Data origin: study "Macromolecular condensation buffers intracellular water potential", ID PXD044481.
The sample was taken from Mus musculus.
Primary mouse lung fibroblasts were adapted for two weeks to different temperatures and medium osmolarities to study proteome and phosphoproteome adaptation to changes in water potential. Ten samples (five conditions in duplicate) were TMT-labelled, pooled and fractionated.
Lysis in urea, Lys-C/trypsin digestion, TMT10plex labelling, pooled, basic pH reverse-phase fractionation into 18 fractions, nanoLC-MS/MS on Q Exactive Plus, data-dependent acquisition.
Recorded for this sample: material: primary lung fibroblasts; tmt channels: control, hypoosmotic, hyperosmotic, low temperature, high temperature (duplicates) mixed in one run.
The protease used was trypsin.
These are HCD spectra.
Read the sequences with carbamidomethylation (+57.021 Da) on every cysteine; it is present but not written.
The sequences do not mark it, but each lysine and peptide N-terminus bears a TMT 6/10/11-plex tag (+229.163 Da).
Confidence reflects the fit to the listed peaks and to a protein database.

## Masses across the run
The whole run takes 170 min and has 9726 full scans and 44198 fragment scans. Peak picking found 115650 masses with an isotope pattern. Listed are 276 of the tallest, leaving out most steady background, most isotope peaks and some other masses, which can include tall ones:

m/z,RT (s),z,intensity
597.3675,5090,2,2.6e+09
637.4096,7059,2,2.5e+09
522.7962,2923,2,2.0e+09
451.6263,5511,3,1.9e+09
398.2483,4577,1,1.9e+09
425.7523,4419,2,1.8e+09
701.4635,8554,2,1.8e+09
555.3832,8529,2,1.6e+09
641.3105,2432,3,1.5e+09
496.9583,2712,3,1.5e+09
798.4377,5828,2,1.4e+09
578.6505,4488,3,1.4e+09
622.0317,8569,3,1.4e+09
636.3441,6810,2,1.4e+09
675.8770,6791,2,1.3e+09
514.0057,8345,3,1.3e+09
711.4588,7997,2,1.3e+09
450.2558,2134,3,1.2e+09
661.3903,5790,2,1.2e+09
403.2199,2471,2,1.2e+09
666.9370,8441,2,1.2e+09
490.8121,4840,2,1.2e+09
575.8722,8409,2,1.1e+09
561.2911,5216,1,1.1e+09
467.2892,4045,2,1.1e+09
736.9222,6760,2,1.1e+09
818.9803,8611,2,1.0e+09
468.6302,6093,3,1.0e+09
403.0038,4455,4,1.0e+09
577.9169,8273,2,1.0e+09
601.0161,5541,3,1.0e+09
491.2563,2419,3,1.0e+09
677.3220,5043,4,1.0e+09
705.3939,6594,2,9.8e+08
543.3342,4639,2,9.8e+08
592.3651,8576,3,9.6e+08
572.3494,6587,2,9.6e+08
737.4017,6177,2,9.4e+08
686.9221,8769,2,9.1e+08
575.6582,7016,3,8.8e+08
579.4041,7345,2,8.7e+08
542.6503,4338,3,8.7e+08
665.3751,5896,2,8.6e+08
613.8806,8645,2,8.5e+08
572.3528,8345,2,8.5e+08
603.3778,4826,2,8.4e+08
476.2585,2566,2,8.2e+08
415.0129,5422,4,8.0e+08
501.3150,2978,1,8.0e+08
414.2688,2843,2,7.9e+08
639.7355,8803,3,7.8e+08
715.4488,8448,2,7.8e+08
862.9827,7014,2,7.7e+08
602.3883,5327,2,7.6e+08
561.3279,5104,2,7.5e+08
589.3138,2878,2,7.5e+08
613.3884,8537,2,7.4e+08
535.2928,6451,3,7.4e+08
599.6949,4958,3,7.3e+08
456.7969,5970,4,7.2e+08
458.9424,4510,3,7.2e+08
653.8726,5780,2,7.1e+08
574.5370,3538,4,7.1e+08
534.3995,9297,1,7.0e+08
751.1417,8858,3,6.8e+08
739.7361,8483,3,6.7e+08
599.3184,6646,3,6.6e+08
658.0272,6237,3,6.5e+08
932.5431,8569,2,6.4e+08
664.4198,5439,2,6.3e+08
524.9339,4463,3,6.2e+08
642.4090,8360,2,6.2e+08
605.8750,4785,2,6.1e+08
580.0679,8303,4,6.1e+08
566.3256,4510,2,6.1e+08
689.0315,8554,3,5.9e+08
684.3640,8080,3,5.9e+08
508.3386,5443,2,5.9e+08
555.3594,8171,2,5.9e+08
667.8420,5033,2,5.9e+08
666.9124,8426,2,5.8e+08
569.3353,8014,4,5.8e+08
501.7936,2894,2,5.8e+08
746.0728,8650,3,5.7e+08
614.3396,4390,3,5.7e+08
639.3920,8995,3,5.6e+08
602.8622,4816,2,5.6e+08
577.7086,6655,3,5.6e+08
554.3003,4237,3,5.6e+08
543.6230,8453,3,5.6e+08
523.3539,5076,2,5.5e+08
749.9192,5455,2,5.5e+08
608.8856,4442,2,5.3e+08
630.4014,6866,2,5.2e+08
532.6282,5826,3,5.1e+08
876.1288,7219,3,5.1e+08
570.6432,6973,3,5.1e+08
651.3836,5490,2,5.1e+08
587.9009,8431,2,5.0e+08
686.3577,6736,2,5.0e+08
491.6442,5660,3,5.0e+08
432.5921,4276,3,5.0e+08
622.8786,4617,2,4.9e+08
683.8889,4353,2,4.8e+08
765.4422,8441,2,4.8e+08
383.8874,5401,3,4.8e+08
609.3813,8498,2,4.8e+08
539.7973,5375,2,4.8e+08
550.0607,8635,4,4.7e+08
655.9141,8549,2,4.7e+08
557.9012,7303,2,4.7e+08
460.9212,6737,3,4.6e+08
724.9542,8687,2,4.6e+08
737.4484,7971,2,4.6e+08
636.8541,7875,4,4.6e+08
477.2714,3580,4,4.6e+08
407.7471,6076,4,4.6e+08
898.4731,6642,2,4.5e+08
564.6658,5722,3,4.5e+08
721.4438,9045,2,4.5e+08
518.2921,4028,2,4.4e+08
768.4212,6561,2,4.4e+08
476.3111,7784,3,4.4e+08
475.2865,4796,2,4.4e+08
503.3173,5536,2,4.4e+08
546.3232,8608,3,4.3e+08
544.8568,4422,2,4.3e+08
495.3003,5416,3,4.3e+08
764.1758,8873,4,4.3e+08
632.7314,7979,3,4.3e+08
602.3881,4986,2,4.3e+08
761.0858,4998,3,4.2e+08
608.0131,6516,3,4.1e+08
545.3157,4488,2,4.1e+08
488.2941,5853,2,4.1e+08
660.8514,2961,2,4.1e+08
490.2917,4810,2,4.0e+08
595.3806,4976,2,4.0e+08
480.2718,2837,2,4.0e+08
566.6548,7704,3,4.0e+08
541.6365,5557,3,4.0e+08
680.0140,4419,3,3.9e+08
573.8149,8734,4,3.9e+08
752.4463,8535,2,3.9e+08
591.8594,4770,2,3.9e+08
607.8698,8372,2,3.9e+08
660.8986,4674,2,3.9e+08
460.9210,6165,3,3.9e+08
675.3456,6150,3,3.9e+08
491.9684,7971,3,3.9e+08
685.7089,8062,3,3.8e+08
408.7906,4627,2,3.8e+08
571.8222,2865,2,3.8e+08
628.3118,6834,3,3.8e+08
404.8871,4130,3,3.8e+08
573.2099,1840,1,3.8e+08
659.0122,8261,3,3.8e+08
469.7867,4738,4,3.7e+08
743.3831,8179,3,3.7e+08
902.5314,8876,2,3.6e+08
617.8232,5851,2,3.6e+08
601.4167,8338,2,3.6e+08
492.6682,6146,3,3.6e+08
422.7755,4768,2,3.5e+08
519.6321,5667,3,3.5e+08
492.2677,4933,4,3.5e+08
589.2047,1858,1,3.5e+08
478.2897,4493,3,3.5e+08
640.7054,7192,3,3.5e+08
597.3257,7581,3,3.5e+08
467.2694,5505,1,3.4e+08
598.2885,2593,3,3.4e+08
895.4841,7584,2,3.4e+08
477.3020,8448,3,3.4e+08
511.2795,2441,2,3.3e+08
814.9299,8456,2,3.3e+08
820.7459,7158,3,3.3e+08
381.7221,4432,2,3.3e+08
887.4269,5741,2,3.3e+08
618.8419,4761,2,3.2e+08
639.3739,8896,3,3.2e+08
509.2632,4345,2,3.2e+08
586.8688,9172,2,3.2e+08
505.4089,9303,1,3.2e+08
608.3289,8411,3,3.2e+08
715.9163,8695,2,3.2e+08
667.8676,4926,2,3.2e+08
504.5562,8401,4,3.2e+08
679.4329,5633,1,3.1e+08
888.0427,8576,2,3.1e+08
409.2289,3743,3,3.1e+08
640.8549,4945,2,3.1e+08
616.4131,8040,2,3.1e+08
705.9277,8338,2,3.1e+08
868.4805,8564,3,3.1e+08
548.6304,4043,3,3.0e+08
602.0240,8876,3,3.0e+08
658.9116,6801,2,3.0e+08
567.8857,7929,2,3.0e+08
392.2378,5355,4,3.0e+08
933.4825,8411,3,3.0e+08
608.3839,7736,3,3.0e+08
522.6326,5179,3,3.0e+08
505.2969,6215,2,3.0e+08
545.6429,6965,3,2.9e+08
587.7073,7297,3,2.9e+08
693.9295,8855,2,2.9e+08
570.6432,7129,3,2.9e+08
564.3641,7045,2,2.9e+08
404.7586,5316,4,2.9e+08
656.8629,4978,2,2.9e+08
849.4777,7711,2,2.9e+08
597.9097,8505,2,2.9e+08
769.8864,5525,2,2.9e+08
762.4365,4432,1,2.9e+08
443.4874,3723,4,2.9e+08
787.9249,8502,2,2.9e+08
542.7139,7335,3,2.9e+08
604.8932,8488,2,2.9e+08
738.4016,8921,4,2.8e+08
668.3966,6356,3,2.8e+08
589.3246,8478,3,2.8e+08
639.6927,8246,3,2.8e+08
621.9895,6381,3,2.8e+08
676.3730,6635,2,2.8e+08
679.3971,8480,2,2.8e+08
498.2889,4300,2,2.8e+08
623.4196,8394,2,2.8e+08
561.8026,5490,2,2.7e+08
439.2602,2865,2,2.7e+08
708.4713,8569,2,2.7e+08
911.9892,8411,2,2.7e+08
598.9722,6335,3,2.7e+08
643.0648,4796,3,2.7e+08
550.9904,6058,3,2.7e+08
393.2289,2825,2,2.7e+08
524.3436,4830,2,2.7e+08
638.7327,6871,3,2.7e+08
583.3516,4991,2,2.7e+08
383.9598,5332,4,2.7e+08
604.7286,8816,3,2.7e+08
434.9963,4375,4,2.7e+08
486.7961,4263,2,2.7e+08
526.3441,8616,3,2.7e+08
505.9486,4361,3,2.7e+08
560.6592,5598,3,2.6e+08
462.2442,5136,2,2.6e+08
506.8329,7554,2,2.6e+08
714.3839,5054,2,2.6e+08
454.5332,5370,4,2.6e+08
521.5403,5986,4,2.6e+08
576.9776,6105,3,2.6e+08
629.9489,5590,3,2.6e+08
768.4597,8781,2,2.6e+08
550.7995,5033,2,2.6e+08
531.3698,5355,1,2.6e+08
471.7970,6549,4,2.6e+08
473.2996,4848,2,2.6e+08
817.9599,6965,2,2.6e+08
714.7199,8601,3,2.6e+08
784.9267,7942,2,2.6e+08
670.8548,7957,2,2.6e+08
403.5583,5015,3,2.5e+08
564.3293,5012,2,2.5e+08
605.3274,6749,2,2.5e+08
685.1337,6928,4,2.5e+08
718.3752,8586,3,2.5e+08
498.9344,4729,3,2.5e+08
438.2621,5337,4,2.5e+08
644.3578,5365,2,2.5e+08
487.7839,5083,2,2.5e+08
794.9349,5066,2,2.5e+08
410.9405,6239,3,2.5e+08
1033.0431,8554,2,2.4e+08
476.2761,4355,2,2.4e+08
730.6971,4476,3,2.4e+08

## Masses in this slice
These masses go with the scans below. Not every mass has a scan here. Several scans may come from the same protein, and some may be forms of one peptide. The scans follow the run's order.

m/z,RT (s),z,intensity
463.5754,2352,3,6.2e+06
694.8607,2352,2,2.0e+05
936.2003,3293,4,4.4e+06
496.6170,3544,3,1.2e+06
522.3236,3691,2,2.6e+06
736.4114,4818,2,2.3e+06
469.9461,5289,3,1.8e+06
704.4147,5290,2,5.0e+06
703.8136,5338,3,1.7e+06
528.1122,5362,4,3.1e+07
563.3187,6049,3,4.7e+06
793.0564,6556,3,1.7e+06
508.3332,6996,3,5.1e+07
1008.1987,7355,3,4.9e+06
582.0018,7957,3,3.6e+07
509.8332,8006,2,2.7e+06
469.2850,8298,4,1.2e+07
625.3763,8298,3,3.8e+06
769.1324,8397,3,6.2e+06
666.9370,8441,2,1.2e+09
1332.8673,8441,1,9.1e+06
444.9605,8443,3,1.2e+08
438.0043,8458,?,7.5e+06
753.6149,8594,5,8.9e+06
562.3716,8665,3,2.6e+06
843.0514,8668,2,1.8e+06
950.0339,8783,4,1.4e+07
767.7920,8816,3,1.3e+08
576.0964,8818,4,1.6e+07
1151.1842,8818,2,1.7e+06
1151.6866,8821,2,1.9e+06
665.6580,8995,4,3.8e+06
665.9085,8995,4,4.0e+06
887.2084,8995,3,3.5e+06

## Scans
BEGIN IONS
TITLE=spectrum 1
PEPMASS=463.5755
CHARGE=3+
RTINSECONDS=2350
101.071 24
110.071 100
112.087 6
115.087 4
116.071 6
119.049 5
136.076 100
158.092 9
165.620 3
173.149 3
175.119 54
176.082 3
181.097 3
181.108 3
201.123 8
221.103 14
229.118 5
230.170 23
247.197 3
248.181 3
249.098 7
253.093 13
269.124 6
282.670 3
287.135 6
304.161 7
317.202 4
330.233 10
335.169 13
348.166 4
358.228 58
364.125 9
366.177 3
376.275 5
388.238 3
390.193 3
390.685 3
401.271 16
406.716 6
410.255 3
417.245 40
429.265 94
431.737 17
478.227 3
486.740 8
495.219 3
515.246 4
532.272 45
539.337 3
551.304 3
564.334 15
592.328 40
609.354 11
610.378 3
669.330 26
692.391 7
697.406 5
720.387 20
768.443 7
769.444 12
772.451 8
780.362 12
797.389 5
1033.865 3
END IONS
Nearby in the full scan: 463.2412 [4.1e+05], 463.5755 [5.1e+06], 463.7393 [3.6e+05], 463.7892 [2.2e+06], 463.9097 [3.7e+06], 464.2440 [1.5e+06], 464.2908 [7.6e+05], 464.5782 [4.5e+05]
Fragment annotation: 101.071 is immonium Q; 110.071 is immonium H; 112.087 is immonium R-NH3; 136.076 is immonium Y; 158.092 is y1-NH3; 175.119 is y1; 201.123 is internal-DL-CO; 229.118 is internal-DL; 230.170 is tag ion; 253.093 is internal-HD; 287.135 is y2-NH3; 304.161 is y2; 330.233 is a1; 335.169 is y5²⁺; 358.228 is b1; 366.177 is internal-HDL; 390.193 is y6-H2O²⁺; 390.685 is y6-NH3²⁺; 401.271 is a2; 417.245 is y3; 429.265 is b2; 478.227 is b6-NH3²⁺; 486.740 is b6²⁺; 495.219 is internal-HDLE; 515.246 is y4-NH3; 532.272 is y4; 564.334 is a3; 592.328 is b3; 669.330 is y5; 692.391 is a4; 720.387 is b4; 780.362 is y6-NH3; 797.389 is y6
Best candidate: QAYQHDLER
Chance of being right: 99%
Also possible: -

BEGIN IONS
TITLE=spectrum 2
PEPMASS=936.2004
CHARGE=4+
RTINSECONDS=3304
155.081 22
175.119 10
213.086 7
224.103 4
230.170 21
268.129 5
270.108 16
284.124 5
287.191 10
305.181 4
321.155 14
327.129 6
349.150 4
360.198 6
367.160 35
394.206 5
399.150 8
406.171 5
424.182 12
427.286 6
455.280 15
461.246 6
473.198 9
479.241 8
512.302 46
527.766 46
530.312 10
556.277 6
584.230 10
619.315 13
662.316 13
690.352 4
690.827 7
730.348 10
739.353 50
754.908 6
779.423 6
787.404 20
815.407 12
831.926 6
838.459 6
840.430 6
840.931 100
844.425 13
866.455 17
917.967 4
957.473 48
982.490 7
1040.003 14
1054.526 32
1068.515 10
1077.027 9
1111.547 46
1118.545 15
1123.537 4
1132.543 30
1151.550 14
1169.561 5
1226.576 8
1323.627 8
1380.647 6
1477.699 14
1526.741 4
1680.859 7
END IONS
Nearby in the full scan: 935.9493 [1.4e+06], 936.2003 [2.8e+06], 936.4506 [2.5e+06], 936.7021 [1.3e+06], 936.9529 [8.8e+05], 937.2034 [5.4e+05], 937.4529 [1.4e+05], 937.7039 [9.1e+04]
Fragment annotation: none
Best candidate: no confident match

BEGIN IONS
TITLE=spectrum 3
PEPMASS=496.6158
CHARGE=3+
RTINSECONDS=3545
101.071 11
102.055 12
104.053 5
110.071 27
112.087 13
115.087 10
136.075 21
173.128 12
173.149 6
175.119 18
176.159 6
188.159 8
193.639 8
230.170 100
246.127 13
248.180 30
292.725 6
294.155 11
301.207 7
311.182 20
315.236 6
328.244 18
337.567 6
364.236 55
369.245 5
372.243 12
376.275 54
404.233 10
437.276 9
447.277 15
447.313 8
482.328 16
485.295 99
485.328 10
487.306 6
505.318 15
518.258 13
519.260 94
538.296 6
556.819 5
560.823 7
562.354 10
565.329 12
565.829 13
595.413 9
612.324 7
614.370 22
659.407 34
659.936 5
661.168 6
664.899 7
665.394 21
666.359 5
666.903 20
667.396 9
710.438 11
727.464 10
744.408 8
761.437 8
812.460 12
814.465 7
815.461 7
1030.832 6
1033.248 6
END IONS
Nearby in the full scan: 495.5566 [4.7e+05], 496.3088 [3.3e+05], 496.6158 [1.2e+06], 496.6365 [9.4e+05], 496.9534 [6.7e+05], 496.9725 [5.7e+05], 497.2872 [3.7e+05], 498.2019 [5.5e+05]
Fragment annotation: 112.087 is immonium R-NH3; 230.170 is tag ion; 311.182 is internal-PGR; 376.275 is y1; 404.233 is b2; 485.295 is y6²⁺; 519.260 is b3; 562.354 is y2; 659.407 is y3
Best candidate: SSDPGRPWK
Chance of being right: 70%
Also possible: something else [30%]

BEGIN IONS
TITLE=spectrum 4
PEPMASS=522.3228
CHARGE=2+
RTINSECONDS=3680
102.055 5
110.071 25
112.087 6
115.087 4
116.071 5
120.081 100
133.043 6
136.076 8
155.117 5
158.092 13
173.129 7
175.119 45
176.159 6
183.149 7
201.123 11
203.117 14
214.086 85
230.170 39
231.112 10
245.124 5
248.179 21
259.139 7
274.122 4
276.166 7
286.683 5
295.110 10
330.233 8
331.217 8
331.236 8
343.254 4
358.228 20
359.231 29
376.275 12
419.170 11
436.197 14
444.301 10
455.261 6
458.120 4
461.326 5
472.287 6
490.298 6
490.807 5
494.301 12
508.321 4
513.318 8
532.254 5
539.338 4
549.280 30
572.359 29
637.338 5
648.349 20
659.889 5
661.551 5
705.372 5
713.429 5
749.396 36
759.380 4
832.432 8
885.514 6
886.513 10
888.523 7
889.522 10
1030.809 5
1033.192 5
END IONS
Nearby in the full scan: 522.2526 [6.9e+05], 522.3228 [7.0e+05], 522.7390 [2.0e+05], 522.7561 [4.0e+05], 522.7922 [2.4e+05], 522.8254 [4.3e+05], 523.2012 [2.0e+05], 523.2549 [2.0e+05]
Fragment annotation: 112.087 is immonium R-NH3; 158.092 is y1-NH3; 175.119 is y1; 230.170 is tag ion; 245.124 is y2-NH3; 331.217 is b1; 444.301 is b2; 455.261 is y4-NH3; 472.287 is y4; 513.318 is p-H2O²⁺; 572.359 is b3; 713.429 is y6
Best candidate: TLQPLSR
Chance of being right: 25%
Also possible: something else [75%]

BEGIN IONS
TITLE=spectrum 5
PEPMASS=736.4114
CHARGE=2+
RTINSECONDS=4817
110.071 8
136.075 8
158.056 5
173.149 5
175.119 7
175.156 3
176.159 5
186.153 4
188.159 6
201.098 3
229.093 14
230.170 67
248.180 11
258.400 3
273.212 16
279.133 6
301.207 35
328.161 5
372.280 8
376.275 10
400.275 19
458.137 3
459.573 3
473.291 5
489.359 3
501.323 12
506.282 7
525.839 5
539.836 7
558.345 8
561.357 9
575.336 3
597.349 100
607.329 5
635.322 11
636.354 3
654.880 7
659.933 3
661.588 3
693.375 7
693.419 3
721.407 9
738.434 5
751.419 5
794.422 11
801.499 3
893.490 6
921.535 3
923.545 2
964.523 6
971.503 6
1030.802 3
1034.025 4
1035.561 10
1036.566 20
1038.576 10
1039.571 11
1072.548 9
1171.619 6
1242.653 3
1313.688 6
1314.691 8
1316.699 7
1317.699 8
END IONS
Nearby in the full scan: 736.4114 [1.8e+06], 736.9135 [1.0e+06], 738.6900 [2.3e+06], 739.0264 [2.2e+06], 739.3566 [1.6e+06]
Fragment annotation: 136.075 is immonium Y; 230.170 is tag ion; 273.212 is a1; 279.133 is y2; 301.207 is b1; 372.280 is a2; 400.275 is b2; 473.291 is internal-KD; 501.323 is b3; 539.836 is b6²⁺; 558.345 is b4; 597.349 is b7²⁺; 636.354 is internal-YKD; 693.375 is internal-GYKD; 721.407 is b5; 751.419 is y4; 971.503 is y6; 1072.548 is y7; 1171.619 is y8
Best candidate: AVTGYKDPY
Chance of being right: 99%
Also possible: -

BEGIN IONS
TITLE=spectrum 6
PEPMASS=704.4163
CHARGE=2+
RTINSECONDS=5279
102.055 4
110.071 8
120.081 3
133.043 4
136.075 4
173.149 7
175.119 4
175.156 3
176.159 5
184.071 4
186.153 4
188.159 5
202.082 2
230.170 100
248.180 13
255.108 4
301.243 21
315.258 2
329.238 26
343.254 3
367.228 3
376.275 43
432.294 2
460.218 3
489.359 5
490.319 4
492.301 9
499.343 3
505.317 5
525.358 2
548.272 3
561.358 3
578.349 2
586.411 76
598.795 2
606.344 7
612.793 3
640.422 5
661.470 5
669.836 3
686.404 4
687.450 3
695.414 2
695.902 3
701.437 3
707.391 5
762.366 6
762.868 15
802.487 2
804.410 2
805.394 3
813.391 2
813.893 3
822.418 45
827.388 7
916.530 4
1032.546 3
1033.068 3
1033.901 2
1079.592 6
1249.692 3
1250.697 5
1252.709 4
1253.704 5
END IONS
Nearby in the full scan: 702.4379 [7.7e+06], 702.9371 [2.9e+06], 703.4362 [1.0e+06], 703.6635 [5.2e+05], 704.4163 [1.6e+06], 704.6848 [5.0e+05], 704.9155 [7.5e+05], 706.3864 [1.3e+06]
Fragment annotation: 136.075 is immonium Y; 230.170 is tag ion; 301.243 is a1; 329.238 is b1; 376.275 is y1; 489.359 is y2; 492.301 is b2; 578.349 is a3; 586.411 is y3; 606.344 is b3; 695.414 is p-H2O²⁺; 695.902 is p-NH3²⁺; 701.437 is y4; 707.391 is b4; 802.487 is y5; 804.410 is b5-H2O; 805.394 is b5-NH3; 822.418 is b5; 916.530 is y6; 1032.546 is b7; 1079.592 is y7
Best candidate: VYNTDPLK
Chance of being right: 99%
Also possible: -

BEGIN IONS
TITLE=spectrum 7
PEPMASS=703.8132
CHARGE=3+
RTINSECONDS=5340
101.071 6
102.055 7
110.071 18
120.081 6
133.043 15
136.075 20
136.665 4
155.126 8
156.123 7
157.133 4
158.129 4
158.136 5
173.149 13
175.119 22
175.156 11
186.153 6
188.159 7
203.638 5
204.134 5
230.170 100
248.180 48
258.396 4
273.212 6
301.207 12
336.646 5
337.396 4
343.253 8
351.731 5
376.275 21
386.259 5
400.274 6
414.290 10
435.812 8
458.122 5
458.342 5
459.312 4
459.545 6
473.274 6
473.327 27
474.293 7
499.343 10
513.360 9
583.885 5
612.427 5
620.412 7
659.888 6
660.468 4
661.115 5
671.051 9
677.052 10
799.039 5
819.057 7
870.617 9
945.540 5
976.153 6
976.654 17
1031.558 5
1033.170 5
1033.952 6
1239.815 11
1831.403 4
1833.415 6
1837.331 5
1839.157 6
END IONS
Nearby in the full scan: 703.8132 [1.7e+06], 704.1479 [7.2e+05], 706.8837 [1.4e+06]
Fragment annotation: 101.071 is immonium Q; 230.170 is tag ion; 273.212 is a1; 301.207 is b1; 376.275 is y1; 414.290 is b2; 435.812 is b4²⁺; 473.327 is y2; 499.343 is y5-NH3²⁺; 513.360 is b3; 583.885 is b7²⁺; 620.412 is y7²⁺; 799.039 is y8²⁺; 819.057 is b9²⁺; 870.617 is b4; 1239.815 is y7
Best candidate: ALVKPQAIKPK
Chance of being right: 99%
Also possible: -

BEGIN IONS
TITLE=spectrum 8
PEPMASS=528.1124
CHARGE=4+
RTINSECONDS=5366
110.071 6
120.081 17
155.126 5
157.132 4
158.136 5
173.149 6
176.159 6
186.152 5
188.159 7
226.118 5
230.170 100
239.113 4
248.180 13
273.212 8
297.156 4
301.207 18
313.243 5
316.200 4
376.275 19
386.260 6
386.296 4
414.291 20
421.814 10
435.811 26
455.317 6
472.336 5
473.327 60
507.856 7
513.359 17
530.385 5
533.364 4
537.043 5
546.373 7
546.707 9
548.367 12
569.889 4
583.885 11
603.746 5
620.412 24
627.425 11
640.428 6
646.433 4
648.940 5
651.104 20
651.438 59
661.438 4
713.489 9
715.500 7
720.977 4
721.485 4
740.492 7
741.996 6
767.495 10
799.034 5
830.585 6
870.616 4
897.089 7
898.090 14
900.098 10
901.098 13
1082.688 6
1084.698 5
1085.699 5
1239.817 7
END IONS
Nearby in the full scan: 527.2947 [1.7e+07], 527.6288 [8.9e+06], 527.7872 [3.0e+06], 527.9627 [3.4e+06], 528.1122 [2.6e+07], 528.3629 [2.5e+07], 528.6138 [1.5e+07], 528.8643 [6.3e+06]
The same neutral mass as scan 7, in a different charge state and at about the same time. Recurring here: that scan's b4, b4²⁺, b7²⁺, y1, y2, y7, y7²⁺ and y8²⁺.
Fragment annotation: 230.170 is tag ion; 273.212 is a1; 297.156 is internal-PQA; 301.207 is b1; 376.275 is y1; 386.296 is a2; 414.291 is b2; 435.811 is b4²⁺; 455.317 is y2-H2O; 472.336 is y4²⁺; 473.327 is y2; 507.856 is y5²⁺; 513.359 is b3; 546.373 is b9³⁺; 546.707 is b9³⁺ M+1; 548.367 is b6²⁺; 583.885 is b7²⁺; 603.746 is y10³⁺; 620.412 is y7²⁺; 640.428 is b8²⁺; 767.495 is internal-PQAIK; 799.034 is y8²⁺; 830.585 is y3; 870.616 is b4; 1239.817 is y7
Best candidate: ALVKPQAIKPK
Chance of being right: 99%
Also possible: -

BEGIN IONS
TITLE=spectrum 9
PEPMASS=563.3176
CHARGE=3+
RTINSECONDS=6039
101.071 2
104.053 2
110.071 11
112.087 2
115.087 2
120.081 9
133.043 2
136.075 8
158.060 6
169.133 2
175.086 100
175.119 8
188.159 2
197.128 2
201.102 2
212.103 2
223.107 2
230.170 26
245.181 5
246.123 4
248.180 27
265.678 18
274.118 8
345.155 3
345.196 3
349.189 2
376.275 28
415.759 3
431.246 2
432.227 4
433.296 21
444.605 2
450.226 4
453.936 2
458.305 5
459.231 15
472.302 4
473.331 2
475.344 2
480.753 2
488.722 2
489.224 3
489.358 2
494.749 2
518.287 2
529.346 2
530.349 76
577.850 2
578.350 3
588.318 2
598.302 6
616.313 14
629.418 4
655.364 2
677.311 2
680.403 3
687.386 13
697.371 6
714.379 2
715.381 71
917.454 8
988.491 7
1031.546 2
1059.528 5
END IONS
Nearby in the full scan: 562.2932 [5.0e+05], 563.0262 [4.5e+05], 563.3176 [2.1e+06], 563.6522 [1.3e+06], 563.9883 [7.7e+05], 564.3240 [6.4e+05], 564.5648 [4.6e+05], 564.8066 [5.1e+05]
Fragment annotation: 169.133 is internal-VP-CO; 197.128 is internal-VP; 230.170 is tag ion; 246.123 is internal-W[Oxidation]A-CO; 265.678 is y3²⁺; 274.118 is internal-W[Oxidation]A; 345.155 is internal-W[Oxidation]AA; 345.196 is b1; 376.275 is y1; 432.227 is b2; 433.296 is y2; 530.349 is y3; 588.318 is a4; 598.302 is b4-H2O; 616.313 is b4; 629.418 is y4; 687.386 is a5; 697.371 is b5-H2O; 715.381 is b5; 917.454 is b6; 988.491 is b7; 1059.528 is b8
Best candidate: DSPSVW[Oxidation]AAVPGK
Chance of being right: 90%
Also possible: -

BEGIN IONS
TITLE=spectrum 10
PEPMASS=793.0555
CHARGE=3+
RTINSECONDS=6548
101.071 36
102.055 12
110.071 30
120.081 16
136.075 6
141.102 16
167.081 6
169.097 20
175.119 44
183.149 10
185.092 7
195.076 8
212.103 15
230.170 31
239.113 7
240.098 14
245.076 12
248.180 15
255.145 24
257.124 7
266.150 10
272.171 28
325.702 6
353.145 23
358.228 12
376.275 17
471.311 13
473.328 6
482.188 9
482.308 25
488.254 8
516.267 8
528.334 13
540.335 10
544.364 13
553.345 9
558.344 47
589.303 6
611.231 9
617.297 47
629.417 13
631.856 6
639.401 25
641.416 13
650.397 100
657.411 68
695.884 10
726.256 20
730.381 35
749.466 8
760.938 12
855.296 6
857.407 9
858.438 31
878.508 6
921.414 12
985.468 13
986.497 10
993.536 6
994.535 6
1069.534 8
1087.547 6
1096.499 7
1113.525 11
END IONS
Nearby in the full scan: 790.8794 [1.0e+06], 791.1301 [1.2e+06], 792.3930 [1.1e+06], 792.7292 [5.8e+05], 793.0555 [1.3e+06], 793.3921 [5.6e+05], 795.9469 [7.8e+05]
Fragment annotation: 101.071 is immonium Q; 102.055 is immonium E; 175.119 is y1; 230.170 is tag ion; 488.254 is b2; 589.303 is a3; 617.297 is b3; 730.381 is b4; 857.407 is y7-CH4SO; 858.438 is b5; 921.414 is y7; 985.468 is y8-CH4SO; 986.497 is b6; 1069.534 is b7-H2O; 1087.547 is b7; 1113.525 is y9-CH4SO
Best candidate: EEELQQTLQQEQNM[Oxidation]LDR
Chance of being right: 99%
Also possible: -

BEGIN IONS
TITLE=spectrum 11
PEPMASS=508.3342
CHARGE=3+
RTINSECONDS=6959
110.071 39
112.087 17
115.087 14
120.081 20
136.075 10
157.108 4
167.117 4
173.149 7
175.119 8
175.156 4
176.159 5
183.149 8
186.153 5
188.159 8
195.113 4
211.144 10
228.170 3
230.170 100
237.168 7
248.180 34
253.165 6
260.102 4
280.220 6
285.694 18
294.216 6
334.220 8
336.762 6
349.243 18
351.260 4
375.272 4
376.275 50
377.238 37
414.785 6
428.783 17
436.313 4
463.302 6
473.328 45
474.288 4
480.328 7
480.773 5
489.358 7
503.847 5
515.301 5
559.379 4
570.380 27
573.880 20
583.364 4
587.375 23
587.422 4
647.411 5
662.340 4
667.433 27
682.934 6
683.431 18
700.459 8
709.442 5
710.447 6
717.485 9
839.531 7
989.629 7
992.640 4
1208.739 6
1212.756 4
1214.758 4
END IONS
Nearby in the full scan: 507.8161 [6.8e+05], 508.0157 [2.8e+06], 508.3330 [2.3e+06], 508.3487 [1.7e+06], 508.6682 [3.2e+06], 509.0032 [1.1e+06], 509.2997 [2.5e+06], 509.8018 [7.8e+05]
Fragment annotation: 112.087 is immonium R-NH3; 120.081 is immonium F; 167.117 is internal-PP-CO; 183.149 is internal-PL-CO; 195.113 is internal-PP; 211.144 is internal-PL; 230.170 is tag ion; 237.168 is y2²⁺; 285.694 is y3²⁺; 334.220 is y4²⁺; 349.243 is a1; 376.275 is y1; 377.238 is b1; 428.783 is b5²⁺; 473.328 is y2; 474.288 is b2; 480.328 is internal-PLLR; 559.379 is a3; 570.380 is y3; 573.880 is y8²⁺; 587.375 is b3; 667.433 is y4; 700.459 is b4; 839.531 is b5-NH3
Best candidate: FPLLRPPPK
Chance of being right: 99%
Also possible: -

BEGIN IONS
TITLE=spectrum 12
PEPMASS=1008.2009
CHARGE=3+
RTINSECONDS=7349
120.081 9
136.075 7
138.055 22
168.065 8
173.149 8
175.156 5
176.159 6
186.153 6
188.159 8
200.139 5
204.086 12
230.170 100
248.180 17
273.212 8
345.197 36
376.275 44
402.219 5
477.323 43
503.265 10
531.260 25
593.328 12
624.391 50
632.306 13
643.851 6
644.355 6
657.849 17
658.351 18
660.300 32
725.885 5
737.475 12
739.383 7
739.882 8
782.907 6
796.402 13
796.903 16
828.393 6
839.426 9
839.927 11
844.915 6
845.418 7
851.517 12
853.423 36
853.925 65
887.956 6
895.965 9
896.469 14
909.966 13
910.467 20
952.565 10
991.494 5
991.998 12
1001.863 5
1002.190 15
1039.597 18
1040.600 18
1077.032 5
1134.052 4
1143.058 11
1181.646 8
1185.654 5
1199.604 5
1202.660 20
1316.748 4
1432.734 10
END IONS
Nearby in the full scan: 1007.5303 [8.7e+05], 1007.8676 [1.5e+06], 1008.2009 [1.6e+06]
Fragment annotation: none
Best candidate: unknown

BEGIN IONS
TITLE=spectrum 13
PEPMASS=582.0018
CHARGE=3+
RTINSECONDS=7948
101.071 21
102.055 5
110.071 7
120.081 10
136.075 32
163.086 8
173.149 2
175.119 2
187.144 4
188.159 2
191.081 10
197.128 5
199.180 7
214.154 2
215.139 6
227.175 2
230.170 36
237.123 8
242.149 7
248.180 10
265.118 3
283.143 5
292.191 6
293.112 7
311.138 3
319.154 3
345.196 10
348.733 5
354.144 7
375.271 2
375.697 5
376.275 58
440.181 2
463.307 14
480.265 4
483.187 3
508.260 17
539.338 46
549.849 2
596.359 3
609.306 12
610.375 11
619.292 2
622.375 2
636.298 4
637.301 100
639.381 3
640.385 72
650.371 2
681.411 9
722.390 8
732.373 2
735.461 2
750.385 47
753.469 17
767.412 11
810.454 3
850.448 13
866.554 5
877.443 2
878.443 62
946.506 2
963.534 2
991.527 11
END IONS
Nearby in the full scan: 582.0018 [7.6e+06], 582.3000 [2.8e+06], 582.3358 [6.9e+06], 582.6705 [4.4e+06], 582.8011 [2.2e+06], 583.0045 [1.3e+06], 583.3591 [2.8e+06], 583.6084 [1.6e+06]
Fragment annotation: 101.071 is immonium Q; 102.055 is immonium E; 136.075 is immonium Y; 187.144 is internal-IT-CO; 197.128 is internal-IT-H2O; 199.180 is internal-LI-CO; 214.154 is internal-LQ-CO; 215.139 is internal-IT; 227.175 is internal-LI; 230.170 is tag ion; 237.123 is internal-TY-CO; 242.149 is internal-LQ; 265.118 is internal-TY; 293.112 is internal-YE; 345.196 is b1; 376.275 is y1; 480.265 is a2; 508.260 is b2; 539.338 is y2; 609.306 is a3; 619.292 is b3-H2O; 622.375 is y3-H2O; 637.301 is b3; 640.385 is y3; 722.390 is a4; 732.373 is b4-H2O; 735.461 is y4-H2O; 750.385 is b4; 753.469 is y4; 850.448 is a5; 866.554 is y5; 878.443 is b5; 963.534 is a6; 991.527 is b6
Best candidate: DYELQLITYK
Chance of being right: 99%
Also possible: -

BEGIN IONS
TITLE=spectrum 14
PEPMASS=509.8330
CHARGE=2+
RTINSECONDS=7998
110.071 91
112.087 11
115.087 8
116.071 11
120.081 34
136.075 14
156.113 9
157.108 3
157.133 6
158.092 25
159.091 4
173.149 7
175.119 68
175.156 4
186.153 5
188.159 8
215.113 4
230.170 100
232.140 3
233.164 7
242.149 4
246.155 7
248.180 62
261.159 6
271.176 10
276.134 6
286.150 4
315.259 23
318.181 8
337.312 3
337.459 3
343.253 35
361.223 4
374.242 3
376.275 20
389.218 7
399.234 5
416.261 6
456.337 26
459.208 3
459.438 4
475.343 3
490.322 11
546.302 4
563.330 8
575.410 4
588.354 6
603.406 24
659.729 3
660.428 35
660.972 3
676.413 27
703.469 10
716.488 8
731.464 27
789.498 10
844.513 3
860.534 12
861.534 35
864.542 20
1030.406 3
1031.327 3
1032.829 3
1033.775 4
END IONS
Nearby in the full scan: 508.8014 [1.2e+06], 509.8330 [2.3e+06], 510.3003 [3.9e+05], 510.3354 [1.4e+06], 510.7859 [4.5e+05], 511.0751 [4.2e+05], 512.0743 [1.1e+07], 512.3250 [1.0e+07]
Fragment annotation: 112.087 is immonium R-NH3; 120.081 is immonium F; 157.108 is y1-H2O; 158.092 is y1-NH3; 175.119 is y1; 230.170 is tag ion; 242.149 is internal-GAL; 271.176 is y2-NH3; 276.134 is internal-FGA; 315.259 is a1; 318.181 is internal-LFG; 343.253 is b1; 389.218 is internal-LFGA; 399.234 is y4-NH3; 416.261 is y4; 456.337 is b2; 546.302 is y5-NH3; 563.330 is y5; 575.410 is a3; 603.406 is b3; 660.428 is b4; 676.413 is y6; 703.469 is a5; 731.464 is b5
Best candidate: ILFGALR
Chance of being right: 99%
Also possible: -

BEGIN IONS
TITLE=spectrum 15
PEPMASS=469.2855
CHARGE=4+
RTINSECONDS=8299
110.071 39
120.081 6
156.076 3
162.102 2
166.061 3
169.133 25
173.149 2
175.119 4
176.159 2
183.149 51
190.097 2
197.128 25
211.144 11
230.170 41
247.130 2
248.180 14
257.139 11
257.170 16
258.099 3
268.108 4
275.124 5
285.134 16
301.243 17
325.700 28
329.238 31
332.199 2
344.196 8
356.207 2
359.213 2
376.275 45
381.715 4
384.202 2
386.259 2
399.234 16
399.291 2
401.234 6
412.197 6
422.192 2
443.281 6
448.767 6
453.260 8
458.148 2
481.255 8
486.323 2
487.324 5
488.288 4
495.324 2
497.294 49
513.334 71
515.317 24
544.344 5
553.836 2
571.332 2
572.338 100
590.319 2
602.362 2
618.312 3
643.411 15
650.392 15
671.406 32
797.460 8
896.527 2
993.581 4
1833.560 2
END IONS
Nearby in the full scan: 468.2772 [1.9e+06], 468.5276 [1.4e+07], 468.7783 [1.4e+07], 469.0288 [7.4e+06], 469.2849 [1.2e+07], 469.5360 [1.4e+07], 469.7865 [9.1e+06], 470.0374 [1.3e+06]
Fragment annotation: 110.071 is immonium H; 120.081 is immonium F; 169.133 is internal-VP-CO; 183.149 is internal-PI-CO; 197.128 is internal-VP; 211.144 is internal-PI; 230.170 is tag ion; 247.130 is internal-HH-CO; 257.139 is internal-FH-CO; 257.170 is y2²⁺; 275.124 is internal-HH; 285.134 is internal-FH; 301.243 is a1; 325.700 is y3²⁺; 329.238 is b1; 344.196 is internal-PVF; 376.275 is y1; 384.202 is internal-VFH; 399.234 is y4²⁺; 422.192 is internal-FHH; 448.767 is y5²⁺; 481.255 is internal-PVFH; 487.324 is a2; 495.324 is y2-H2O; 497.294 is y6²⁺; 513.334 is y2; 515.317 is b2; 544.344 is a3; 553.836 is y7²⁺; 572.338 is b3; 602.362 is y8²⁺; 618.312 is internal-PVFHH; 643.411 is a4; 650.392 is y3; 671.406 is b4; 797.460 is y4; 896.527 is y5; 993.581 is y6
Best candidate: VWGVPIPVFHHK
Chance of being right: 99%
Also possible: -

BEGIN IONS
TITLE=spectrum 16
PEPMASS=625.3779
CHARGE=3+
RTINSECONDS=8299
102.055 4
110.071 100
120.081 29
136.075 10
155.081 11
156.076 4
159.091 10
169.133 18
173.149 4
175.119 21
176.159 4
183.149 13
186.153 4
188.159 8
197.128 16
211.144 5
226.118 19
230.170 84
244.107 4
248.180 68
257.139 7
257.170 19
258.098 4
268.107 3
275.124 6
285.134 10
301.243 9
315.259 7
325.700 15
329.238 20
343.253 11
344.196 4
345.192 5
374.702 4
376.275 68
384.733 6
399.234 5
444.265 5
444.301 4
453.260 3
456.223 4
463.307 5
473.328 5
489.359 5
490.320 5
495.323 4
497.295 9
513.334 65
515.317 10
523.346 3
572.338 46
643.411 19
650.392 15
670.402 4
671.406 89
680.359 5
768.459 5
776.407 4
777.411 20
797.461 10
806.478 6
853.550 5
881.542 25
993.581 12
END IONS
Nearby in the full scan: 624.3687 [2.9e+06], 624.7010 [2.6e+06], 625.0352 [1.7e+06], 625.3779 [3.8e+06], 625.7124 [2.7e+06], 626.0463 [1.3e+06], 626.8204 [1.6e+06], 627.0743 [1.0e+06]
Same neutral mass as scan 15, in a different charge state and at about the same time. Shared peaks include that scan's y2, y2²⁺, y3, y3²⁺, y4, y4²⁺, y6 and y6²⁺.
Fragment annotation: 110.071 is immonium H; 120.081 is immonium F; 159.091 is immonium W; 169.133 is internal-VP-CO; 183.149 is internal-PI-CO; 197.128 is internal-VP; 211.144 is internal-PI; 230.170 is tag ion; 244.107 is internal-WG; 257.139 is internal-FH-CO; 257.170 is y2²⁺; 275.124 is internal-HH; 285.134 is internal-FH; 301.243 is a1; 325.700 is y3²⁺; 329.238 is b1; 344.196 is internal-PVF; 376.275 is y1; 399.234 is y4²⁺; 495.323 is y2-H2O; 497.295 is y6²⁺; 513.334 is y2; 515.317 is b2; 572.338 is b3; 643.411 is a4; 650.392 is y3; 671.406 is b4; 768.459 is b5; 797.461 is y4; 853.550 is a6; 881.542 is b6; 993.581 is y6
Best candidate: VWGVPIPVFHHK
Chance of being right: 99%
Also possible: -

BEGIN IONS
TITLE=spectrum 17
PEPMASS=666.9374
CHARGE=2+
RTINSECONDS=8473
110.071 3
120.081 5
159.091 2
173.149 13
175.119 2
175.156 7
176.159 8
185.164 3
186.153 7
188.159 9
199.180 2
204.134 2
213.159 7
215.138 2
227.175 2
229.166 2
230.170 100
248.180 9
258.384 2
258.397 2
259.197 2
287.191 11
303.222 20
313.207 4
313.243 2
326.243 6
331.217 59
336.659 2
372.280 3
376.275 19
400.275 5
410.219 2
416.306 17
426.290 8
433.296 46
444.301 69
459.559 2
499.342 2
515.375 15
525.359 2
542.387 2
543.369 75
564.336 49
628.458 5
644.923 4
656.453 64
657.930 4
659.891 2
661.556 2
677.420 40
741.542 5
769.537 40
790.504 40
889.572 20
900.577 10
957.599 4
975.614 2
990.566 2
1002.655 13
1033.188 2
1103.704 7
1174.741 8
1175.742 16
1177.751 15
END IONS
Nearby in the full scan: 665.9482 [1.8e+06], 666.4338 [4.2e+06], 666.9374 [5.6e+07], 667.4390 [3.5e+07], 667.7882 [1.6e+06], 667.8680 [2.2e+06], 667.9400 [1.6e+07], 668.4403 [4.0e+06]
Fragment annotation: 185.164 is internal-LV-CO; 199.180 is internal-LL-CO; 213.159 is internal-LV; 227.175 is internal-LL; 230.170 is tag ion; 303.222 is a1; 326.243 is internal-LVL; 331.217 is b1; 376.275 is y1; 416.306 is a2; 426.290 is b2-H2O; 433.296 is y2; 444.301 is b2; 515.375 is a3; 525.359 is b3-H2O; 543.369 is b3; 564.336 is y3; 628.458 is a4; 656.453 is b4; 657.930 is p-H2O²⁺; 677.420 is y4; 741.542 is a5; 769.537 is b5; 790.504 is y5; 889.572 is y6; 900.577 is b6; 957.599 is b7; 1002.655 is y7
Best candidate: TLVLLMGK
Chance of being right: 99%
Also possible: -

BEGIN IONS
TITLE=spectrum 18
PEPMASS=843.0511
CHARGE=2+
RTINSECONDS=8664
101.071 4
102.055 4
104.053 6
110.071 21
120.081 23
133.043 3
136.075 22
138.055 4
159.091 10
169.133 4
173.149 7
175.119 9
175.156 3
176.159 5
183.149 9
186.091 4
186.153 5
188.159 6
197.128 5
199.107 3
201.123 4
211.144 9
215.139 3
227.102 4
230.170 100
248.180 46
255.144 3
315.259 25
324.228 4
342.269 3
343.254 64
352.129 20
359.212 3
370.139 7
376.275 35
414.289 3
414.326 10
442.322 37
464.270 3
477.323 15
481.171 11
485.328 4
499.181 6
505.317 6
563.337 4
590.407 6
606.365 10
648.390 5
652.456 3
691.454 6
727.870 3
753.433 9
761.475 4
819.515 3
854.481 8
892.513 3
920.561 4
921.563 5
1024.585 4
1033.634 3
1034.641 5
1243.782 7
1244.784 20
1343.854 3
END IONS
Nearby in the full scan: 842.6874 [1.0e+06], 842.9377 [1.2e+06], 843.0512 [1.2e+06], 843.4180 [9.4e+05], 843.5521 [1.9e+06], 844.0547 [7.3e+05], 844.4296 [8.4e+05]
Fragment annotation: 101.071 is immonium Q; 230.170 is tag ion; 315.259 is a1; 324.228 is internal-PIL; 343.254 is b1; 376.275 is y1; 414.326 is a2; 442.322 is b2; 477.323 is y2; 590.407 is y3; 652.456 is b4; 691.454 is y4; 819.515 is y5; 920.561 is y6; 1243.782 is y9
Best candidate: LVPILTQTLTK
Chance of being right: 99%
Also possible: -

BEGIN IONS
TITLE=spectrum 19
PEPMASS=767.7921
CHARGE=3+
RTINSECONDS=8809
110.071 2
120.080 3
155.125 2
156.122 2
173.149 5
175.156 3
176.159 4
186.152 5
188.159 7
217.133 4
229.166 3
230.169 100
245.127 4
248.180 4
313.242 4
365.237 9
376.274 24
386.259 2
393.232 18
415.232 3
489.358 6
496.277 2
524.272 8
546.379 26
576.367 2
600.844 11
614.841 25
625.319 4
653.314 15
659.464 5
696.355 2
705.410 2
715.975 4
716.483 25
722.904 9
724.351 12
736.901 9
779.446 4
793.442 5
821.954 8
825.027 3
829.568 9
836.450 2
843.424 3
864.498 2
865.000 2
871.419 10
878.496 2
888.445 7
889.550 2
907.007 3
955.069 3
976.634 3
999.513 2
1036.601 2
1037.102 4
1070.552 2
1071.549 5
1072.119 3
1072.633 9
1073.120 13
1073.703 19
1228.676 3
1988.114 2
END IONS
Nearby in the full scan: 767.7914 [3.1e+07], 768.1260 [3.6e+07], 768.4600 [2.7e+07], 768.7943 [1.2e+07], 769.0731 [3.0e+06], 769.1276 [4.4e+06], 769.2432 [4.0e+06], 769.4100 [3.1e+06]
Fragment annotation: 120.080 is immonium F; 217.133 is internal-PF-CO; 230.169 is tag ion; 245.127 is internal-PF; 365.237 is a1; 376.274 is y1; 393.232 is b1; 415.232 is internal-PFLG; 489.358 is y2; 496.277 is a2; 524.272 is b2; 546.379 is y3; 576.367 is internal-AFK; 614.841 is b6²⁺; 625.319 is a3; 653.314 is b3; 659.464 is y4; 696.355 is a4; 705.410 is internal-EAFK; 715.975 is y9²⁺; 716.483 is y5; 724.351 is b4; 736.901 is b8²⁺; 793.442 is b9²⁺; 821.954 is b10²⁺; 825.027 is y11²⁺; 829.568 is y6; 843.424 is a5; 871.419 is b5; 878.496 is b11²⁺; 889.550 is y12²⁺; 907.007 is b12²⁺; 955.069 is y13²⁺; 976.634 is y7; 1228.676 is b6
Best candidate: YMEAFKPFLGIGLK
Chance of being right: 99%
Also possible: -

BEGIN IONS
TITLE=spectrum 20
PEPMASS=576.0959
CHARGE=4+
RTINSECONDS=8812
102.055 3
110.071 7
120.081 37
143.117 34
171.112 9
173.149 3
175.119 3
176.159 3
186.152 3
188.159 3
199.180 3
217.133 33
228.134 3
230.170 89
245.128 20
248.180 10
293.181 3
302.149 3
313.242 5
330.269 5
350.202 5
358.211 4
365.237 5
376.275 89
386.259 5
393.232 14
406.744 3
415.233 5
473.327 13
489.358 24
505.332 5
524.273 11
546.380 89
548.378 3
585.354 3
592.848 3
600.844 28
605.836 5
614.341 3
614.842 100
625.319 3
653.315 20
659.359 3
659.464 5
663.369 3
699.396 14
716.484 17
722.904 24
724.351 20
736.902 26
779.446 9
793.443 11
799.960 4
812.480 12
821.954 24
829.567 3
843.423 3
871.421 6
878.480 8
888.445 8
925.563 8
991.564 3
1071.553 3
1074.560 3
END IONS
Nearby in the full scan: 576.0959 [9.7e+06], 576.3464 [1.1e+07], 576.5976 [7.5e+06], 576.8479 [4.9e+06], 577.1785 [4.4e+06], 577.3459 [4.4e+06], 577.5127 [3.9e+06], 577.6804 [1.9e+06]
Same neutral mass as scan 19, in a different charge state and at about the same time. The peaks in common include that scan's b9²⁺, b10²⁺, y1, y2, y3, y4, y5 and y6.
Fragment annotation: 102.055 is immonium E; 120.081 is immonium F; 143.117 is internal-LG-CO; 171.112 is internal-LG; 217.133 is internal-PF-CO; 228.134 is internal-GIG; 230.170 is tag ion; 245.128 is internal-PF; 358.211 is internal-PFL; 365.237 is a1; 376.275 is y1; 393.232 is b1; 415.233 is internal-PFLG; 489.358 is y2; 505.332 is internal-FK; 524.273 is b2; 546.380 is y3; 605.836 is b6-H2O²⁺; 614.842 is b6²⁺; 625.319 is a3; 653.315 is b3; 659.464 is y4; 663.369 is b7²⁺; 716.484 is y5; 724.351 is b4; 736.902 is b8²⁺; 793.443 is b9²⁺; 821.954 is b10²⁺; 829.567 is y6; 843.423 is a5; 871.421 is b5
Best candidate: YMEAFKPFLGIGLK
Chance of being right: 99%
Also possible: -

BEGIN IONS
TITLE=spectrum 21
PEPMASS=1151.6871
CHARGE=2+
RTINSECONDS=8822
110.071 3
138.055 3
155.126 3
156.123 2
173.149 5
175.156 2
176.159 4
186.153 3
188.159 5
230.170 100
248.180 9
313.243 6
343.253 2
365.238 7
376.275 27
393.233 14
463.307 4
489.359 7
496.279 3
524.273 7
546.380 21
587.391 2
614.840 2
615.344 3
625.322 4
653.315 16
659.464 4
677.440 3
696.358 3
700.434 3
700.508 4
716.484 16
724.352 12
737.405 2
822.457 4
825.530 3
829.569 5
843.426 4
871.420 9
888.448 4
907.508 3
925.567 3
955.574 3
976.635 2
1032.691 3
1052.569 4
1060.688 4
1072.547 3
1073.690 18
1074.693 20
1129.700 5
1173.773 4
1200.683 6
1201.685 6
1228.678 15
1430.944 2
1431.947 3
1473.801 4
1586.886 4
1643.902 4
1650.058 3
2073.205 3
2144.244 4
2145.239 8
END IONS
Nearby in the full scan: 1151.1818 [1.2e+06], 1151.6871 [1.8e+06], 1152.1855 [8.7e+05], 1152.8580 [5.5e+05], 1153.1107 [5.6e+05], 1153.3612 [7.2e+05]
Fragment annotation: 230.170 is tag ion; 365.238 is a1; 376.275 is y1; 393.233 is b1; 489.359 is y2; 496.279 is a2; 524.273 is b2; 546.380 is y3; 625.322 is a3; 653.315 is b3; 659.464 is y4; 696.358 is a4; 716.484 is y5; 724.352 is b4; 829.569 is y6; 843.426 is a5; 871.420 is b5; 976.635 is y7; 1073.690 is y8; 1074.693 is y8 M+1; 1200.683 is a6; 1201.685 is a6 M+1; 1228.678 is b6; 1430.944 is y9; 1431.947 is y9 M+1
Best candidate: YMEAFKPFLGIGLK with an M+1 precursor
Chance of being right: 99%
Also possible: -

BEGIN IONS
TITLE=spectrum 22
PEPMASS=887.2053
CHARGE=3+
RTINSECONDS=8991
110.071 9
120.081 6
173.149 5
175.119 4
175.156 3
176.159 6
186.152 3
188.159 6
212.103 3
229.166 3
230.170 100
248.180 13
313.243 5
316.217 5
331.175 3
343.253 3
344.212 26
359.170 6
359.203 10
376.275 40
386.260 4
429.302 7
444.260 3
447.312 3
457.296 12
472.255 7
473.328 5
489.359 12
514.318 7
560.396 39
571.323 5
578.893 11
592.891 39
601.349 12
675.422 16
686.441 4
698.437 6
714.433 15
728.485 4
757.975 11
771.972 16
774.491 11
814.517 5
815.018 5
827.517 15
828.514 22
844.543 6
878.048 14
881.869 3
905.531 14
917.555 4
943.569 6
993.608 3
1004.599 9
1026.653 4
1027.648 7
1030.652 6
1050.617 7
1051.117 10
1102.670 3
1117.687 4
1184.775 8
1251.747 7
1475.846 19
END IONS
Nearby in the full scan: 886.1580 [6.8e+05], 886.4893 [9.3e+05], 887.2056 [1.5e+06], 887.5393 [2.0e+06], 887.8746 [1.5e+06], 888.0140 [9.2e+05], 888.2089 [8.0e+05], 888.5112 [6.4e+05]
Fragment annotation: 120.081 is immonium F; 212.103 is internal-PGG; 230.170 is tag ion; 316.217 is a1; 344.212 is b1; 359.170 is internal-PGGF; 376.275 is y1; 429.302 is a2; 444.260 is y6-H2O²⁺; 457.296 is b2; 472.255 is internal-PGGFL; 489.359 is y2; 514.318 is b3; 560.396 is y3; 571.323 is internal-PGGFLV; 592.891 is b7²⁺; 601.349 is b4; 675.422 is y4; 686.441 is a5; 698.437 is b10²⁺; 714.433 is b5; 771.972 is b11²⁺; 774.491 is y5; 827.517 is b6; 828.514 is b12²⁺; 878.048 is b13²⁺; 905.531 is y6; 943.569 is b14²⁺; 1004.599 is y7; 1050.617 is b16²⁺; 1051.117 is b16²⁺ M+1; 1117.687 is y8; 1184.775 is b7; 1475.846 is y12
Best candidate: NLGSLLKPGGFLVMVDALK
Chance of being right: 90%
Also possible: -

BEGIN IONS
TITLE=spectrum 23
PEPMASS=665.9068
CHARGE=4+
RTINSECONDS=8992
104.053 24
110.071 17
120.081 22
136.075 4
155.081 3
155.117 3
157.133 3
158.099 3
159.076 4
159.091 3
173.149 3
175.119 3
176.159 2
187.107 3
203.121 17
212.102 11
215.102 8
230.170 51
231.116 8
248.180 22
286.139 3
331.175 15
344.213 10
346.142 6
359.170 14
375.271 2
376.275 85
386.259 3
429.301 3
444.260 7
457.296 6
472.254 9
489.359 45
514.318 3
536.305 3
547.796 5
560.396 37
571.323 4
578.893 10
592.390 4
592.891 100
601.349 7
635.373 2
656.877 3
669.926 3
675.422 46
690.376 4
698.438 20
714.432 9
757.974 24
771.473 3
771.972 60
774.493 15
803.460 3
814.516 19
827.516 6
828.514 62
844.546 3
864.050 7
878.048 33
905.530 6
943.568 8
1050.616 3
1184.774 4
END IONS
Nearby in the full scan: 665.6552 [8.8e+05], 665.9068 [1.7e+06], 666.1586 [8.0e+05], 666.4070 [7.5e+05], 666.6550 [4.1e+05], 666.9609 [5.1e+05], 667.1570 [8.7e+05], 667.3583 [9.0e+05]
Fragment annotation: 104.053 is immonium M; 120.081 is immonium F; 155.081 is internal-PG; 187.107 is internal-VD-CO; 203.121 is internal-VM-CO; 212.102 is internal-PGG; 215.102 is internal-VD; 230.170 is tag ion; 231.116 is internal-VM; 286.139 is internal-VDA; 344.213 is b1; 346.142 is internal-MVD; 359.170 is internal-PGGF; 376.275 is y1; 429.301 is a2; 444.260 is y6-H2O²⁺; 457.296 is b2; 472.254 is internal-PGGFL; 489.359 is y2; 514.318 is b3; 560.396 is y3; 571.323 is internal-PGGFLV; 592.891 is b7²⁺; 601.349 is b4; 669.926 is b9²⁺; 675.422 is y4; 698.438 is b10²⁺; 714.432 is b5; 771.972 is b11²⁺; 774.493 is y5; 827.516 is b6; 828.514 is b12²⁺; 878.048 is b13²⁺; 905.530 is y6; 943.568 is b14²⁺; 1050.616 is b16²⁺; 1184.774 is b7
Best candidate: NLGSLLKPGGFLVMVDALK with an M+1 precursor
Chance of being right: 99%
Also possible: -

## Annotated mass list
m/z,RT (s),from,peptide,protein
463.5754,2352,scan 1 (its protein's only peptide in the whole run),QAYQHDLER,Arhgef18 (rests on one peptide)
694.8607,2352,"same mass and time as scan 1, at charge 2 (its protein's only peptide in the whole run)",QAYQHDLER,Arhgef18 (rests on one peptide)
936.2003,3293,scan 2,unknown,-
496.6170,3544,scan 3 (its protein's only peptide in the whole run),SSDPGRPWK (uncertain),"Spg11, if the peptide is right (rests on one peptide)"
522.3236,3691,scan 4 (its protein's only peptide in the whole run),TLQPLSR (only a guess),"Ptcd2, if the peptide is right (rests on one peptide)"
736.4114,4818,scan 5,AVTGYKDPY,Plec
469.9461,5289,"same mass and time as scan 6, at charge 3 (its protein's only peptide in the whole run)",VYNTDPLK,Wdr45b (rests on one peptide)
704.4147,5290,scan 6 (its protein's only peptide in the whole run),VYNTDPLK,Wdr45b (rests on one peptide)
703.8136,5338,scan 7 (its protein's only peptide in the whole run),ALVKPQAIKPK,Rpl29 (rests on one peptide)
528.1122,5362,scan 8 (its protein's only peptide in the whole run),ALVKPQAIKPK,Rpl29 (rests on one peptide)
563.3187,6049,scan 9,DSPSVW[Oxidation]AAVPGK,Pfn1
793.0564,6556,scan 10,EEELQQTLQQEQNM[Oxidation]LDR,Plec
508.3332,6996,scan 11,FPLLRPPPK,Iars2
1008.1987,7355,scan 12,unknown,-
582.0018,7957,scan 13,DYELQLITYK,Plec
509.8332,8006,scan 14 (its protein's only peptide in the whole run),ILFGALR,Cd14 (rests on one peptide)
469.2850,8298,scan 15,VWGVPIPVFHHK,Iars2
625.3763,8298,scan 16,VWGVPIPVFHHK,Iars2
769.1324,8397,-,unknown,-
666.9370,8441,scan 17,TLVLLMGK,Pfn1
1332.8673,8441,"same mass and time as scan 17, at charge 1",TLVLLMGK,Pfn1
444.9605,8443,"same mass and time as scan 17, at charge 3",TLVLLMGK,Pfn1
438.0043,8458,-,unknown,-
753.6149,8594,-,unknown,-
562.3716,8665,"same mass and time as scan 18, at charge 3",LVPILTQTLTK,Kpnb1
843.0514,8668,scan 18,LVPILTQTLTK,Kpnb1
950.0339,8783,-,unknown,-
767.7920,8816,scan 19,YMEAFKPFLGIGLK,Kpnb1
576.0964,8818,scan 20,YMEAFKPFLGIGLK,Kpnb1
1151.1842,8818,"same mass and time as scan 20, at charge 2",YMEAFKPFLGIGLK,Kpnb1
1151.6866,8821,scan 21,YMEAFKPFLGIGLK with an M+1 precursor,Kpnb1
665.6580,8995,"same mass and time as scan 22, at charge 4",NLGSLLKPGGFLVMVDALK,Nnmt
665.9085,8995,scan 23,NLGSLLKPGGFLVMVDALK with an M+1 precursor,Nnmt
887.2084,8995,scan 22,NLGSLLKPGGFLVMVDALK,Nnmt

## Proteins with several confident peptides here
- Scans 5, 10 and 13: 3 peptides of Plectin (Plec, Q9QXS1). These scans cover residues 1426-1435, 2207-2223 and 2917-2925 of its 4691 residues.
- Scans 9 and 17: 2 peptides of Profilin-1 (Pfn1, P62962). These scans cover residues 27-38 and 109-116 of its 140 residues.
- Scans 11, 15 and 16: 2 peptides of Isoleucine--tRNA ligase, mitochondrial (Iars2, Q8BIJ6). These scans cover residues 273-281 and 527-538 of its 1012 residues.
- Scans 18, 19, 20 and 21: 2 peptides of Importin subunit beta-1 (Kpnb1, P70168). These scans cover residues 322-332 and 646-659 of its 876 residues.